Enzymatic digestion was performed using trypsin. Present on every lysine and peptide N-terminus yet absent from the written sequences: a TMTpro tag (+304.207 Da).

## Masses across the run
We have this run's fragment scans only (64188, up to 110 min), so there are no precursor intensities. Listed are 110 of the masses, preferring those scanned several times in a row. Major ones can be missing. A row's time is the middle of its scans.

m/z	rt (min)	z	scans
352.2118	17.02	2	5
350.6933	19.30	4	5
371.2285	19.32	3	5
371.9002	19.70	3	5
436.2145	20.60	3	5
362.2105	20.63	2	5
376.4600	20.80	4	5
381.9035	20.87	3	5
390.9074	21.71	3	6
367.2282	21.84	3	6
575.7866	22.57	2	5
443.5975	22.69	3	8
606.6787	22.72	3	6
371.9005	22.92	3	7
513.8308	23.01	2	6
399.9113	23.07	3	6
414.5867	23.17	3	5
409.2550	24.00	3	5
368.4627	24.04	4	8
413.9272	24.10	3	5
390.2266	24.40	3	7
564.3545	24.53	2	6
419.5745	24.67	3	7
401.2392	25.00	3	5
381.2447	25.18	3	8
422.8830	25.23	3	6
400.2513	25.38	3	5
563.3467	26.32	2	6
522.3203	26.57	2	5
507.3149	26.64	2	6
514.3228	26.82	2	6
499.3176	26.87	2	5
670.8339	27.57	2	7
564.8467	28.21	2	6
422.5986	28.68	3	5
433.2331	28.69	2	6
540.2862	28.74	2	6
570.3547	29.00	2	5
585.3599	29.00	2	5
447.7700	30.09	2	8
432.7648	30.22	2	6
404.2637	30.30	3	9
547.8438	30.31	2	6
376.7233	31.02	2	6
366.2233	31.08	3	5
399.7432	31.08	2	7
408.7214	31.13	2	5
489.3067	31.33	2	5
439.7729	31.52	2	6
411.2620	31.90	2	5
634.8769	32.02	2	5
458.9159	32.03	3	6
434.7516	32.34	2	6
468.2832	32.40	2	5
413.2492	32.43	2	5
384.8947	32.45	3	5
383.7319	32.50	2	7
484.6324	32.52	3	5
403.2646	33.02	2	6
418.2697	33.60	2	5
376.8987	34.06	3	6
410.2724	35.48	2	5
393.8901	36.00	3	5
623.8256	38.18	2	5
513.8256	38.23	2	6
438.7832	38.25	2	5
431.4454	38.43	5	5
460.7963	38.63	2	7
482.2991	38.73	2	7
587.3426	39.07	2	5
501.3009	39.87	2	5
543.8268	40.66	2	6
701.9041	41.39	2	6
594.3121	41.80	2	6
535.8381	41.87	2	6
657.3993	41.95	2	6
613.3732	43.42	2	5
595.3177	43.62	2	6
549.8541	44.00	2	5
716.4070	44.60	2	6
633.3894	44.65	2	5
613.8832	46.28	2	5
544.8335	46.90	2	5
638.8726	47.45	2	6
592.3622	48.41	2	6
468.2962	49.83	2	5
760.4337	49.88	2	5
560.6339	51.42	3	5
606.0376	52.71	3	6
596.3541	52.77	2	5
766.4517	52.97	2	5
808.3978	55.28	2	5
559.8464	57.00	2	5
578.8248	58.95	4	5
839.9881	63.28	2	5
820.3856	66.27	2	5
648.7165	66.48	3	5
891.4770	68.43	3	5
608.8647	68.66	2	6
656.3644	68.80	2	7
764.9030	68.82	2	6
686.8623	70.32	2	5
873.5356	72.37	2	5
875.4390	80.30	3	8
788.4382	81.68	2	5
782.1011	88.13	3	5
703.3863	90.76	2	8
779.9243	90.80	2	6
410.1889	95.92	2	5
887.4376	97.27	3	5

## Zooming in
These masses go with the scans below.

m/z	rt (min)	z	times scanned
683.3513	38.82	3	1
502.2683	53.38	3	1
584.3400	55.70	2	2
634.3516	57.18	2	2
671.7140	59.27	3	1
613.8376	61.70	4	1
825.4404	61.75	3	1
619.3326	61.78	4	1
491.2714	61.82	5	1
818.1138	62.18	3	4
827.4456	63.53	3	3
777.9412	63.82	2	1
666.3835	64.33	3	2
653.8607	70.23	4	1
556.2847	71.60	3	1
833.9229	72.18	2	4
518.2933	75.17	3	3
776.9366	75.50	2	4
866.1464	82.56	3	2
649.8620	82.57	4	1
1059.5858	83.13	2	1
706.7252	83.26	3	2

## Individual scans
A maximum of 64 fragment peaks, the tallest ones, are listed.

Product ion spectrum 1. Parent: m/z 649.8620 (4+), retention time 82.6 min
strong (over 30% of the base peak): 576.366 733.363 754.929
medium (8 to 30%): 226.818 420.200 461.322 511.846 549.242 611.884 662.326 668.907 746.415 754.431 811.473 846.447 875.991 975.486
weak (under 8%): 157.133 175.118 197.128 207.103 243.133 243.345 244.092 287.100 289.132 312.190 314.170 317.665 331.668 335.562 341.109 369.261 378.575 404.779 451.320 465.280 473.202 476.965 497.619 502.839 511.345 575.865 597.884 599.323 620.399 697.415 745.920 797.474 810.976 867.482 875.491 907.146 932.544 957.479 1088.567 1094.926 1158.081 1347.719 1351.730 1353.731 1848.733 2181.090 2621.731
Possible peptides:
#1 KALTEANGDIELAIENMR [99%]
Marked peaks:
ion	m/z
b9++	754.93
y6	733.36
b5++	576.37
y5	662.33
b11++	875.99
y7	846.45
y4	549.24
b6++	611.88
y8	975.49
b3++	461.32
b9-NH3++	746.42
y3	420.20
b10++	811.47
b4++	511.85
b7++	668.91
b8++	697.42
b9-H2O++	745.92
b4-H2O++	502.84
b2++	404.78
y8-H2O	957.48
internal-IE	243.13
y1	175.12
b1++	369.26
b11-NH3++	867.48
y9	1088.57
internal-EN	244.09
y2-NH3	289.13
internal-ELA	314.17
internal-NGD	287.10
y5++	331.67

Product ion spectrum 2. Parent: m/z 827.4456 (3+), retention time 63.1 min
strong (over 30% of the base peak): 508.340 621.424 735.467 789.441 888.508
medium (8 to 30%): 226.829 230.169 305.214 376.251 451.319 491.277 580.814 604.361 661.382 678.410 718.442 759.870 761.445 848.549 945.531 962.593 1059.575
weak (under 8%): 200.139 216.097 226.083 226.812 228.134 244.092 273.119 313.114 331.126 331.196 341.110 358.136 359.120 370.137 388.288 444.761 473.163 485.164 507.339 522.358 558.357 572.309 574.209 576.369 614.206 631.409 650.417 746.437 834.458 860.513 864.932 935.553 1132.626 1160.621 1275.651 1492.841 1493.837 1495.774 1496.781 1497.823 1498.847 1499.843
Possible peptides:
#1 AS[Formyl]IGQVGNTDNENINLGK [90%]
Marked peaks:
ion	m/z
y2	508.34
b5	789.44
y4	735.47
b6	888.51
y3	621.42
y1	451.32
b7	945.53
b4	661.38
b3	604.36
b8	1059.58
b1	376.25
a5	761.45
b2	491.28
y5	848.55
intact tag	305.21
y4-NH3	718.44
y6	962.59
b10	1275.65
a6	860.51
b9	1160.62
internal-QV	228.13
internal-NE	244.09
internal-QV-CO	200.14
a3	576.37
internal-NT	216.10
internal-NEN	358.14
a9	1132.63
internal-DNE	359.12
internal-NTD	331.13
internal-DNE-H2O	341.11
internal-NTD-H2O	313.11
internal-DNEN	473.16
internal-NE-H2O	226.08
internal-GNT	273.12

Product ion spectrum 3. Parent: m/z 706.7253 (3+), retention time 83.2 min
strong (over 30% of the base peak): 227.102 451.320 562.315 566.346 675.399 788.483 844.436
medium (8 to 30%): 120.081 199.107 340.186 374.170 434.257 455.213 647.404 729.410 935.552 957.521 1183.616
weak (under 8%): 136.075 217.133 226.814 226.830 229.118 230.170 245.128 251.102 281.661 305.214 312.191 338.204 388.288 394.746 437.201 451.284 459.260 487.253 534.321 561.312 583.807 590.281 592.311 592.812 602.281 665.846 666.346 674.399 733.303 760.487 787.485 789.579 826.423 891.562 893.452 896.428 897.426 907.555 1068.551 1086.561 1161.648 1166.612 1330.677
Possible peptides:
#1 EQIIFPEIDYDK [99%]
Marked peaks:
ion	m/z
b3	675.40
b4	788.48
b2	562.32
y2	566.35
internal-PE	227.10
y1	451.32
y4	844.44
b5	935.55
y3	729.41
internal-PEID	455.21
Imm-F	120.08
a3	647.40
b1	434.26
y5	957.52
y7	1183.62
internal-PE-CO	199.11
internal-FPE	374.17
internal-PEI	340.19
y7++ iso1	592.81
a5	907.56
y7++	592.31
Imm-Y	136.08
a4	760.49
intact tag	305.21
a2	534.32
y6	1086.56
internal-FP	245.13
b7	1161.65
internal-FP-CO	217.13
y8++ iso1	666.35
y6-H2O	1068.55
y4-H2O	826.42
internal-PEIDYD	733.30
y8	1330.68
y8++	665.85
internal-ID	229.12
internal-IFPE	487.25

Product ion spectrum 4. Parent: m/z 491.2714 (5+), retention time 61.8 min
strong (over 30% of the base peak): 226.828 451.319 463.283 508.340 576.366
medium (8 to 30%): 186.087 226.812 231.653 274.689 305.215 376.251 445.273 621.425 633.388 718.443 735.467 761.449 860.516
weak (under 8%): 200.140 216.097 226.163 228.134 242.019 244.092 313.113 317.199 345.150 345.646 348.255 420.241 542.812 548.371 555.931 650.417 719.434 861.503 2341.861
Relative to scan 2, the neutral mass is about 27.99 Da lighter. Shared peaks include that scan's b1, y1, y2, y3 and y4. Shifted by that mass: that scan's b2 to 463.28, b3 to 576.37, b4 to 633.39, b5 to 761.45, b6 to 860.52.
Possible peptides:
#1 ASIGQVGNTDNENINLGK [99%]
Marked peaks:
ion	m/z
y2	508.34
b2	463.28
y1	451.32
b3	576.37
b5	761.45
b1	376.25
y3	621.43
b2-H2O	445.27
b4	633.39
internal-GQ	186.09
y4-NH3	718.44
intact tag	305.22
b6	860.52
y4	735.47
internal-QV-CO	200.14
y1++	226.16
internal-NE	244.09
a3	548.37
a1	348.26
internal-NT	216.10
internal-QV	228.13

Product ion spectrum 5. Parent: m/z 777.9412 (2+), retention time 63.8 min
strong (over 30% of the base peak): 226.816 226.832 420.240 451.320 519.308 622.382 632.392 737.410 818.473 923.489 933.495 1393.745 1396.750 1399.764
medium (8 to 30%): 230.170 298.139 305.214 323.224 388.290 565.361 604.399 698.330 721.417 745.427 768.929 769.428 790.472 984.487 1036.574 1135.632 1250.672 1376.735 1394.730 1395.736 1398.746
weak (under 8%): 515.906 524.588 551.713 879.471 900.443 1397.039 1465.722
Possible peptides:
#1 DVIWN[Deamidated]GNK [99%]
Marked peaks:
ion	m/z
y3	622.38
b1	420.24
y4	737.41
b3	632.39
b2	519.31
y5	923.49
b5	933.50
y1	451.32
b4	818.47
intact tag	305.21
y7	1135.63
y6	1036.57
y2	565.36
precursor-NH3++	769.43
a3	604.40
precursor-H2O++	768.93
a4	790.47

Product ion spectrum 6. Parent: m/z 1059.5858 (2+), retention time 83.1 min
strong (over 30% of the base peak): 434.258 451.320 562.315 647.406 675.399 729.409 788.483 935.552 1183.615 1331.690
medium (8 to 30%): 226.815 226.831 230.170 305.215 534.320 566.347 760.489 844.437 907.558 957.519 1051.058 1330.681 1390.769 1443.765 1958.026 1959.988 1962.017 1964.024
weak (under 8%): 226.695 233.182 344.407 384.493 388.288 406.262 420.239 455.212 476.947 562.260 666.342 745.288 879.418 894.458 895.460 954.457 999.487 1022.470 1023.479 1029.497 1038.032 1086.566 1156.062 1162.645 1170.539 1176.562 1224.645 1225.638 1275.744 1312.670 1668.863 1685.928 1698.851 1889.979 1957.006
Same neutral mass as scan 3, at another charge and at about the same time. Recurring here: that scan's y1, y2, y3, y4, y5, y6, y7 and y8.
Possible peptides:
#1 EQIIFPEIDYDK [99%]
Marked peaks:
ion	m/z
b4	788.48
b3	675.40
b2	562.32
y7	1183.62
y1	451.32
b5	935.55
b1	434.26
y8 iso1	1331.69
y3	729.41
a3	647.41
y8	1330.68
y4	844.44
y2	566.35
a2	534.32
intact tag	305.22
y5	957.52
a4	760.49
y9	1443.77
a5	907.56
y6	1086.57
a1	406.26
internal-PEID	455.21
y8-H2O	1312.67

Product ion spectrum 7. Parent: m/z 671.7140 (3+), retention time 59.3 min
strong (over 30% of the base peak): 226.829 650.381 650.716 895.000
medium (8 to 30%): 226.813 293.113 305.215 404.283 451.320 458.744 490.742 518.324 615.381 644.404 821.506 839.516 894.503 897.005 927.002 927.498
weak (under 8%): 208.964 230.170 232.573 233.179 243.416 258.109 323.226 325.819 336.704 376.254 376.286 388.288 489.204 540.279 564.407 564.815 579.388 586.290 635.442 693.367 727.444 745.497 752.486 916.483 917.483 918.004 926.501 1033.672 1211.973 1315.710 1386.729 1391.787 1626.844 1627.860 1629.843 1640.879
Possible peptides:
#1 M[Oxidation]QREDVLGEALK [90%]
Marked peaks:
ion	m/z
precursor-CH4SO+++	650.38
y1	451.32
b5++	490.74
intact tag	305.22
y5	821.51
y3	635.44
y2	564.41
y7	1033.67
b6++	540.28
b5-CH4SO	916.48

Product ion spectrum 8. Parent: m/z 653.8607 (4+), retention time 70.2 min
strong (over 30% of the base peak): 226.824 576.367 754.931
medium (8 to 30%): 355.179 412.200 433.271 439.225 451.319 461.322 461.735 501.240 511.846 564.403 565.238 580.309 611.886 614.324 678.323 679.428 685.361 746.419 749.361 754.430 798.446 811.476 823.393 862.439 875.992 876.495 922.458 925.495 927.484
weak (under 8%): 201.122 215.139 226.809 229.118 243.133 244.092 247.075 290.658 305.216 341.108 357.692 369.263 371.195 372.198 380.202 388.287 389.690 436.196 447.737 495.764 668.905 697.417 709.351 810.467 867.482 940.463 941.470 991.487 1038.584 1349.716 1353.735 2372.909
Relative to scan 1, this peptide measures about 15.99 Da heavier. Shared peaks include that scan's b4++, b5++, b6++, b7++, b8++, b9++, b10++ and b11++. Shifted by that mass: that scan's y3 to 436.20, y4 to 565.24, y5 to 678.32, y6 to 749.36, y7 to 862.44.
Possible peptides:
#1 KALTEANGDIELAIENM[Oxidation]R [99%]
Marked peaks:
ion	m/z
b9++	754.93
b5++	576.37
b6++	611.89
b11++ iso1	876.50
y6-CH4SO	685.36
b11++	875.99
y5-CH4SO	614.32
b9-NH3++	746.42
y4	565.24
b4++	511.85
y5	678.32
y7-CH4SO	798.45
y4-CH4SO	501.24
b10++	811.48
y6	749.36
b3++	461.32
y8-CH4SO	927.48
y7	862.44
b8++	697.42
y3	436.20
y3-CH4SO	372.20
b7++	668.91
b11-NH3++	867.48
internal-IE	243.13
internal-LT	215.14
y8	991.49
internal-DI-CO	201.12
intact tag	305.22
internal-EN	244.09
b1++	369.26
internal-DI	229.12
Probably co-isolated: GAM[Oxidation]ENVIDMDLK (3+), giving b2 433.27, y1 451.32, y2 564.40, b3 580.31, y3 679.43, b4 709.35, y4 810.47, b5 823.39, b6 922.46, y5 925.50, y6 1038.58

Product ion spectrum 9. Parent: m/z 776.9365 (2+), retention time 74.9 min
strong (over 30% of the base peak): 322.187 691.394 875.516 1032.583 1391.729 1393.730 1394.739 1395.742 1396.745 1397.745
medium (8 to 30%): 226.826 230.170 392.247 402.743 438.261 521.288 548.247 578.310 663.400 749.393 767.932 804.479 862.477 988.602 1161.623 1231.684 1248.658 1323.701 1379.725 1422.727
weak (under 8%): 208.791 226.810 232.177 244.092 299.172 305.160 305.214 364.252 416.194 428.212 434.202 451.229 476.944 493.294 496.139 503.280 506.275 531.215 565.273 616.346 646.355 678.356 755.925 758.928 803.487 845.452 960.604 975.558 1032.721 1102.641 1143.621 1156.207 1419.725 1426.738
Possible peptides:
#1 SEGLIAINEFR [99%]
Marked peaks:
ion	m/z
y2	322.19
b4	691.39
b6	875.52
y9	1032.58
b5	804.48
y6	749.39
y10	1161.62
b3	578.31
y7	862.48
b7	988.60
precursor-H2O++	767.93
b1	392.25
y4-NH3	548.25
b2	521.29
b9	1231.68
a4	663.40
y2-NH3	305.16
y4	565.27
y8	975.56
y5	678.36
intact tag	305.21
b8	1102.64
y3	451.23
a1	364.25
a2	493.29
internal-AIN	299.17
a7	960.60
internal-AINE	428.21
y10-H2O	1143.62
y3-NH3	434.20
y7-NH3	845.45
b2-H2O	503.28

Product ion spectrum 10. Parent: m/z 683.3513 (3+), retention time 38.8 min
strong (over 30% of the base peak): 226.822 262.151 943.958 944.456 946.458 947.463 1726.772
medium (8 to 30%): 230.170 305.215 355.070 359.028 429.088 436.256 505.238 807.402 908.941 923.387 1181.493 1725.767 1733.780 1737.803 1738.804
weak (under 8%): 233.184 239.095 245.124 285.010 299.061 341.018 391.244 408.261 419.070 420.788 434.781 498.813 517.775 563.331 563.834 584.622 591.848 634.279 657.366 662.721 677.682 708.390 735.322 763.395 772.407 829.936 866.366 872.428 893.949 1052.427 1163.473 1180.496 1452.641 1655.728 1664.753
Possible peptides:
#1 MKQEGMTENESR [99%]
Marked peaks:
ion	m/z
y2	262.15
y8	923.39
y4	505.24
b1	436.26
intact tag	305.22
y10 iso1	1181.49
b6++	657.37
b8++	772.41
b10++	893.95
b5++	591.85
y10	1180.50
b4++ iso1	563.83
a1	408.26
y6	735.32
precursor-NH3+++	677.68
b4++	563.33
y10-NH3	1163.47
y2-NH3	245.12
b2++	434.78
y9	1052.43
b8-H2O++	763.40
b3++	498.81
y7	866.37
y5	634.28

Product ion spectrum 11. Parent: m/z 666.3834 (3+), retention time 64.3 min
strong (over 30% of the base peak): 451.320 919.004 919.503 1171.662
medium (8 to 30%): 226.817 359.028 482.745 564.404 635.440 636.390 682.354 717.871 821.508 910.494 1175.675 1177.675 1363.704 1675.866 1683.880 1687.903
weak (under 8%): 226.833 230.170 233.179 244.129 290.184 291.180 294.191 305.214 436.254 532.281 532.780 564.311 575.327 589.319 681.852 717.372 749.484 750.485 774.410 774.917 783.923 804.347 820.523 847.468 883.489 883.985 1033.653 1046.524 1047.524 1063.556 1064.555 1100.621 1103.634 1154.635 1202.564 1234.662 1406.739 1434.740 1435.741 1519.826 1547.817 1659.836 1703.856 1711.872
Against scan 7, this peptide measures about 15.99 Da lighter. Shared peaks include that scan's y1, y2, y3, y5 and y7. Shifted by that mass, divided by the ion's charge: scan 7's b5++ to 482.75, b6++ to 532.28.
Possible peptides:
#1 MQREDVLGEALK [99%]
Marked peaks:
ion	m/z
y1	451.32
b5++	482.75
y5	821.51
y2	564.40
y3	635.44
b9++	681.85
intact tag	305.21
b1	436.25
y7	1033.65
b10++	717.37
b6++	532.28
b6 iso1	1064.56
b2	564.31
b6-NH3	1046.52
b6	1063.56

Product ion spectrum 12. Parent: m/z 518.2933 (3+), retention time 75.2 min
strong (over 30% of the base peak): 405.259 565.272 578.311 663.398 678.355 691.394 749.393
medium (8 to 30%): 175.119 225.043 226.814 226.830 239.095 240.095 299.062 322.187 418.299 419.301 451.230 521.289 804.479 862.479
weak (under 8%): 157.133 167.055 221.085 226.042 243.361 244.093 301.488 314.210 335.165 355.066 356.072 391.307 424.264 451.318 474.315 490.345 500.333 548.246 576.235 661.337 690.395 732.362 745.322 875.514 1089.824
The same neutral mass as scan 9, in a different charge state and at about the same time. Recurring here: that scan's b5, b6, y2, y3, y4, y5, y6 and y7.
Possible peptides:
#1 SEGLIAINEFR [99%]
Marked peaks:
ion	m/z
b4	691.39
b3	578.31
y6	749.39
y4	565.27
y5	678.36
a4	663.40
y2	322.19
y7	862.48
b5	804.48
b2	521.29
y3	451.23
y1	175.12
y4-NH3	548.25
b6	875.51
y6-NH3	732.36
internal-NE	244.09

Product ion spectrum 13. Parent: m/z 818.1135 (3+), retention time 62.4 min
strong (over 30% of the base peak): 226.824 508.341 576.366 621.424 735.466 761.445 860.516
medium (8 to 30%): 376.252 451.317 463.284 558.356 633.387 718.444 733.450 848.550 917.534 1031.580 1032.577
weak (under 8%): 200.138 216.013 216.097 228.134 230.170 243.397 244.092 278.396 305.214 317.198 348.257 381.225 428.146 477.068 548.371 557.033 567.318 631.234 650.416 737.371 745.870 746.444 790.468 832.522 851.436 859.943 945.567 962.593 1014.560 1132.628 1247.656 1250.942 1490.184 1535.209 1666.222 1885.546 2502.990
Same neutral mass as scan 4, in a different charge state. The peaks in common include scan 4's b3, b4, b5, b6, y1, y2, y3 and y4.
Possible peptides:
#1 ASIGQVGNTDNENINLGK [99%]
Marked peaks:
ion	m/z
y2	508.34
y4	735.47
b5	761.45
b6	860.52
b3	576.37
y3	621.42
b4	633.39
b2	463.28
b1	376.25
b7	917.53
y1	451.32
b8 iso1	1032.58
b8	1031.58
y5	848.55
y4-NH3	718.44
a5	733.45
b3-H2O	558.36
b10	1247.66
intact tag	305.21
y6	962.59
a6	832.52
internal-NT	216.10
internal-QV-CO	200.14
a3	548.37
internal-NE	244.09
internal-QV	228.13
b9	1132.63
a1	348.26
b8-NH3	1014.56
y6-NH3	945.57

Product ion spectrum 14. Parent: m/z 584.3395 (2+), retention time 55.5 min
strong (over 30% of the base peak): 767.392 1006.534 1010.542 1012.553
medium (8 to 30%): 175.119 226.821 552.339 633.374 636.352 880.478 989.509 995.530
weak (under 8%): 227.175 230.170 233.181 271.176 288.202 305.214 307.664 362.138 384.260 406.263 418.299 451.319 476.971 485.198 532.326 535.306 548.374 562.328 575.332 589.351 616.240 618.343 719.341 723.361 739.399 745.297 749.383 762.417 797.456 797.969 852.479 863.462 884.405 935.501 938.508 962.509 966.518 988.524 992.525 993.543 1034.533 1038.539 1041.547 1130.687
Possible peptides:
#1 TETMILR [99%]
Marked peaks:
ion	m/z
b4	767.39
y1	175.12
b3	636.35
b5	880.48
y5	633.37
y2-NH3	271.18
b2	535.31
a4	739.40
b3-H2O	618.34
y2	288.20
b1	406.26
y6	762.42
y4	532.33
precursor-H2O++	575.33
a5	852.48
b4-H2O	749.38
y3-NH3	384.26
intact tag	305.21
internal-ETM	362.14

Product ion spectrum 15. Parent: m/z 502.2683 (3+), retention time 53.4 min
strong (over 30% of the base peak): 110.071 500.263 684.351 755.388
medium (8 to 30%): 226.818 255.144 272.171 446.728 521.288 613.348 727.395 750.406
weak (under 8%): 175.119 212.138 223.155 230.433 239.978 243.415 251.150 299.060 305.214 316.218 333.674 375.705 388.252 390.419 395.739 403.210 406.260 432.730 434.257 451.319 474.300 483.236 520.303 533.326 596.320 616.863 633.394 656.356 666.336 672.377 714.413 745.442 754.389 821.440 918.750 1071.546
Possible peptides:
#1 ESYAHLPMPR [99%]
Marked peaks:
ion	m/z
y4	500.26
b4	755.39
Imm-H	110.07
b3	684.35
y5	613.35
y2	272.17
y2-NH3	255.14
b2	521.29
y6	750.41
b5++	446.73
a4	727.40
a3	656.36
b1	434.26
y9	1071.55
y1	175.12
y7	821.44
internal-HL-CO	223.16
internal-HL	251.15
y4-NH3	483.24
intact tag	305.21
b3-H2O	666.34
y3	403.21
y6++	375.71
y5-NH3	596.32
a1	406.26

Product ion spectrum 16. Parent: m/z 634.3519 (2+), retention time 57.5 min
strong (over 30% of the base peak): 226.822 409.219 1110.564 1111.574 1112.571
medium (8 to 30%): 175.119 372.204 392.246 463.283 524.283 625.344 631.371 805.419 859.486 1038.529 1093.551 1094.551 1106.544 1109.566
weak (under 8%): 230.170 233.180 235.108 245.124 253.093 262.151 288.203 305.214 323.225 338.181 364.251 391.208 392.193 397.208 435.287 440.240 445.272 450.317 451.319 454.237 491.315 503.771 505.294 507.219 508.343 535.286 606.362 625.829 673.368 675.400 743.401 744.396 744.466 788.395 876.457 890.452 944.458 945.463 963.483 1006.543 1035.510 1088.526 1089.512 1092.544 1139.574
Possible peptides:
#1 SAPALDFSR [99%]
Marked peaks:
ion	m/z
y3	409.22
b6	859.49
b2	463.28
y1	175.12
b4	631.37
y7	805.42
b1	392.25
precursor-H2O++	625.34
internal-PALD	397.21
y2-NH3	245.12
intact tag	305.21
y8	876.46
y2	262.15
y7-NH3	788.40
b7	1006.54
a1	364.25
y3-H2O	391.21
y4-NH3	507.22
a2	435.29
y3-NH3	392.19
b2-H2O	445.27

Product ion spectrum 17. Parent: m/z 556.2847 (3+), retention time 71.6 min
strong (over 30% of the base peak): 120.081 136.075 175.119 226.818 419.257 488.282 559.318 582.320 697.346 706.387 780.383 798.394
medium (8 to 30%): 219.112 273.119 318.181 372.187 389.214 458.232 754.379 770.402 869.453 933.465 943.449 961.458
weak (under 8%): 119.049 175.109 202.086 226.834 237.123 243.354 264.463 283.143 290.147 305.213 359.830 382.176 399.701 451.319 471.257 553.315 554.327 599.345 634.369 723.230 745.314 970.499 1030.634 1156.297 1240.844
Possible peptides:
#1 NYDTYFAVVDR [99%]
Marked peaks:
ion	m/z
y5	559.32
y6	706.39
Imm-Y	136.08
b3	697.35
b4	798.39
y4	488.28
b4-H2O	780.38
b1	419.26
Imm-F	120.08
y1	175.12
b2	582.32
b5	961.46
y3	389.21
y7	869.45
y2-NH3	273.12
a5	933.47
y3-NH3	372.19
b5-H2O	943.45
internal-FAV	318.18
a4	770.40
internal-FA	219.11
a2	554.33
y2	290.15
intact tag	305.21
y8	970.50
y4-NH3	471.26
internal-YFA	382.18

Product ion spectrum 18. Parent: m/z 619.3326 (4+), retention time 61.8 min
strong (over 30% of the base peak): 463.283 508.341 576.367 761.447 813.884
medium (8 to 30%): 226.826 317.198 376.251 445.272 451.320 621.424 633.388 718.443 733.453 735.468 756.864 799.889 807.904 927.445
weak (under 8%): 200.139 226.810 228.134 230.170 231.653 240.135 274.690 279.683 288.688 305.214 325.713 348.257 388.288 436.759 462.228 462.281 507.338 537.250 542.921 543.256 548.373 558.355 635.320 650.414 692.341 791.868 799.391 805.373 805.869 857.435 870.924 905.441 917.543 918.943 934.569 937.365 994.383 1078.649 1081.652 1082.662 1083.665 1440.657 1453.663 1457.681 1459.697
Compared with scan 4, this peptide measures about 21.98 Da heavier. The peaks in common include that scan's b2, b3, b4, b5, y1, y2, y3 and y4.
Possible peptides:
#1 ASIGQVGNTDNENINLGK with a sodium ion in place of a proton (+21.982 Da) (unlocalised) [90%]
Marked peaks:
ion	m/z
y2	508.34
b2	463.28
b5	761.45
b3	576.37
b4	633.39
y1	451.32
y3	621.42
y12++	807.90
y4	735.47
b1	376.25
y12-NH3++ iso1	799.89
y4-NH3	718.44
b2-H2O	445.27
a5	733.45
internal-QV-CO	200.14
b3-H2O	558.36
y12-NH3++	799.39
y13++	857.44
a3	548.37
intact tag	305.21
internal-QV	228.13
a1	348.26
b7	917.54

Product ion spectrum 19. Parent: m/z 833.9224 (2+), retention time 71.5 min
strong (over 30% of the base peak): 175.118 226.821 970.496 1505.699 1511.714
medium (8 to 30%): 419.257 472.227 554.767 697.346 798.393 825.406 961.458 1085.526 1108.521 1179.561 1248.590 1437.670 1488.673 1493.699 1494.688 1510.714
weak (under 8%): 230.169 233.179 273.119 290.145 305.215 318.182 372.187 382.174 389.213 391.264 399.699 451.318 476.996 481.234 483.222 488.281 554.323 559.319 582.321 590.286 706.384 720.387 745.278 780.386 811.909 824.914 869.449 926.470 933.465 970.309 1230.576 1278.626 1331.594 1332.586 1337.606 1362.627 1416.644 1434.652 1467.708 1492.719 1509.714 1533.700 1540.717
Same neutral mass as scan 17, in a different charge state and at about the same time. The peaks in common include that scan's y1, y2, y3, y4, y5, y6, y7 and y8.
Possible peptides:
#1 NYDTYFAVVDR [99%]
Marked peaks:
ion	m/z
y8	970.50
y1	175.12
b5	961.46
b3	697.35
b7	1179.56
b1	419.26
b4	798.39
y10	1248.59
precursor-NH3++	825.41
b6	1108.52
y9	1085.53
y7	869.45
b10	1492.72
b8	1278.63
precursor-H2O++	824.91
b4-H2O	780.39
y5	559.32
y6	706.38
y3	389.21
a5	933.47
y4	488.28
y2-NH3	273.12
a2	554.32
b2	582.32
y3-NH3	372.19
y2	290.15
intact tag	305.22
internal-YFA	382.17
a1	391.26
internal-FAV	318.18
internal-TYFA	483.22
y10-H2O	1230.58

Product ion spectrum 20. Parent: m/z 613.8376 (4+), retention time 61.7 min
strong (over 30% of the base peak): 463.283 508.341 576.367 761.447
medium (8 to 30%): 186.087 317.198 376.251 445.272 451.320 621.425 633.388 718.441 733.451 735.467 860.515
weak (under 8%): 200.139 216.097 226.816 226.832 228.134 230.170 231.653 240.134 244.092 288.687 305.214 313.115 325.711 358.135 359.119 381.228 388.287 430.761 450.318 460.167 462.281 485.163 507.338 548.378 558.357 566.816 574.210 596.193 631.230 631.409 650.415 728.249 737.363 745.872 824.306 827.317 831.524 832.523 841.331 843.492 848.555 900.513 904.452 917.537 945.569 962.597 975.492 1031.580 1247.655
Same neutral mass as scan 4, at another charge and at about the same time. Recurring here: that scan's b3, b4, b5, b6, y1, y2, y3 and y4.
Possible peptides:
#1 ASIGQVGNTDNENINLGK [99%]
Marked peaks:
ion	m/z
y2	508.34
b5	761.45
b3	576.37
b2	463.28
y4	735.47
b4	633.39
y3	621.43
y1	451.32
b6	860.52
b1	376.25
y4-NH3	718.44
internal-GQ	186.09
b2-H2O	445.27
a5	733.45
b3-H2O	558.36
b7	917.54
internal-QV-CO	200.14
a3	548.38
internal-NE	244.09
internal-QV	228.13
intact tag	305.21
y5	848.56
b8	1031.58
y6	962.60
a6	832.52
internal-NT	216.10
internal-NEN	358.14
y6-NH3	945.57
internal-DNE	359.12
b6-NH3	843.49
y5-NH3	831.52
b10	1247.66
internal-TDNE	460.17
b7-NH3	900.51

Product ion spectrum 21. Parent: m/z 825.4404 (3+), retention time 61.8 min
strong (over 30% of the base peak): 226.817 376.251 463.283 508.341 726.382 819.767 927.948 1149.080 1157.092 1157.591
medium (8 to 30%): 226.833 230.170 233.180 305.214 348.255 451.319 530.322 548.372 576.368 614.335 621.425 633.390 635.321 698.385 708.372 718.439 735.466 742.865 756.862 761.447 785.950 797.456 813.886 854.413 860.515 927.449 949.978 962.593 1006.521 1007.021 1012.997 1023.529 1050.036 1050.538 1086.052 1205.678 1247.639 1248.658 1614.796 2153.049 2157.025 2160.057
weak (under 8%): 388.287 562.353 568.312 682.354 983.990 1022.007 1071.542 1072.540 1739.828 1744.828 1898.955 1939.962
The same neutral mass as scan 18, in a different charge state and at about the same time. A modification may sit on another residue here, which would move the fragments between the two sites. The peaks in common include that scan's b2, b3, b4, b5, y1, y2, y3 and y4.
Possible peptides:
#1 ASIGQVGNTDNENINLGK and a sodium ion in place of a proton (+21.982 Da), position not fixed by the fragments [90%]
Marked peaks:
ion	m/z
b1	376.25
y2	508.34
precursor-NH3+++	819.77
b2	463.28
y4	735.47
y8++	614.34
y17++ iso1	1050.54
b3	576.37
b5	761.45
y1	451.32
intact tag	305.21
y3	621.43
b6	860.52
y15++	949.98
y12	1614.80
b4	633.39
y17++	1050.04
y16++ iso1	1007.02
a3	548.37
a1	348.26
y6	962.59
y4-NH3	718.44
y16++	1006.52
y15	1898.96

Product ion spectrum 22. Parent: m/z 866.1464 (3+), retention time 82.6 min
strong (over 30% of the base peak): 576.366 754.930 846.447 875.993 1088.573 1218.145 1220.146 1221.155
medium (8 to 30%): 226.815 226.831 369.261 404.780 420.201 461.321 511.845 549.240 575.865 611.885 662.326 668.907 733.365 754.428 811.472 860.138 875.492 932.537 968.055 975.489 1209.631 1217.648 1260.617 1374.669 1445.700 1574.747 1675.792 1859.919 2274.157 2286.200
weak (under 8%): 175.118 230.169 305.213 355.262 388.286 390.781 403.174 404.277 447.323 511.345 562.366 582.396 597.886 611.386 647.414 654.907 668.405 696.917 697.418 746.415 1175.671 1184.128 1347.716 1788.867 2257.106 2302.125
Same neutral mass as scan 1, at another charge and at about the same time. Shared peaks include that scan's y1, y3, y4, y5, y6, y7, y8 and y9.
Possible peptides:
#1 KALTEANGDIELAIENMR [99%]
Marked peaks:
ion	m/z
b9++	754.93
y9	1088.57
b5++	576.37
b11++	875.99
y7	846.45
y8	975.49
y13	1445.70
y6	733.37
y11	1260.62
precursor-H2O+++	860.14
y15	1675.79
y17	1859.92
b4++	511.85
y14	1574.75
y3	420.20
y12	1374.67
b3++	461.32
b6++	611.89
b7++	668.91
b10++	811.47
b12++	932.54
y4	549.24
y5	662.33
b2++	404.78
b13++	968.06
b1++	369.26
y1	175.12
y16	1788.87
y3-NH3	403.17
b9-NH3++	746.42
intact tag	305.21
b8++	697.42

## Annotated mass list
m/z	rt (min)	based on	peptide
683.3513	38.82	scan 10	MKQEGMTENESR
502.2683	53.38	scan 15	ESYAHLPMPR
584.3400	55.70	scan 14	TETMILR
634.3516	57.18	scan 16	SAPALDFSR
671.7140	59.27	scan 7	M[Oxidation]QREDVLGEALK
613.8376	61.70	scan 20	ASIGQVGNTDNENINLGK
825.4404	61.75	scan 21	ASIGQVGNTDNENINLGK with a sodium ion in place of a proton (+21.982 Da); the site is not settled
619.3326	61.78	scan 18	ASIGQVGNTDNENINLGK + a sodium ion in place of a proton (+21.982 Da) (site open)
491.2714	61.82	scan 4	ASIGQVGNTDNENINLGK
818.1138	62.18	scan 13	ASIGQVGNTDNENINLGK
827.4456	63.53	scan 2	AS[Formyl]IGQVGNTDNENINLGK
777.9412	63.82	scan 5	DVIWN[Deamidated]GNK
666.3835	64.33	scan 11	MQREDVLGEALK
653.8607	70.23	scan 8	KALTEANGDIELAIENM[Oxidation]R
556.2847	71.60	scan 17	NYDTYFAVVDR
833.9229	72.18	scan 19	NYDTYFAVVDR
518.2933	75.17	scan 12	SEGLIAINEFR
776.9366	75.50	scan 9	SEGLIAINEFR
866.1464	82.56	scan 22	KALTEANGDIELAIENMR
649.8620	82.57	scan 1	KALTEANGDIELAIENMR
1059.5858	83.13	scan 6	EQIIFPEIDYDK
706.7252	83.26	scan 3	EQIIFPEIDYDK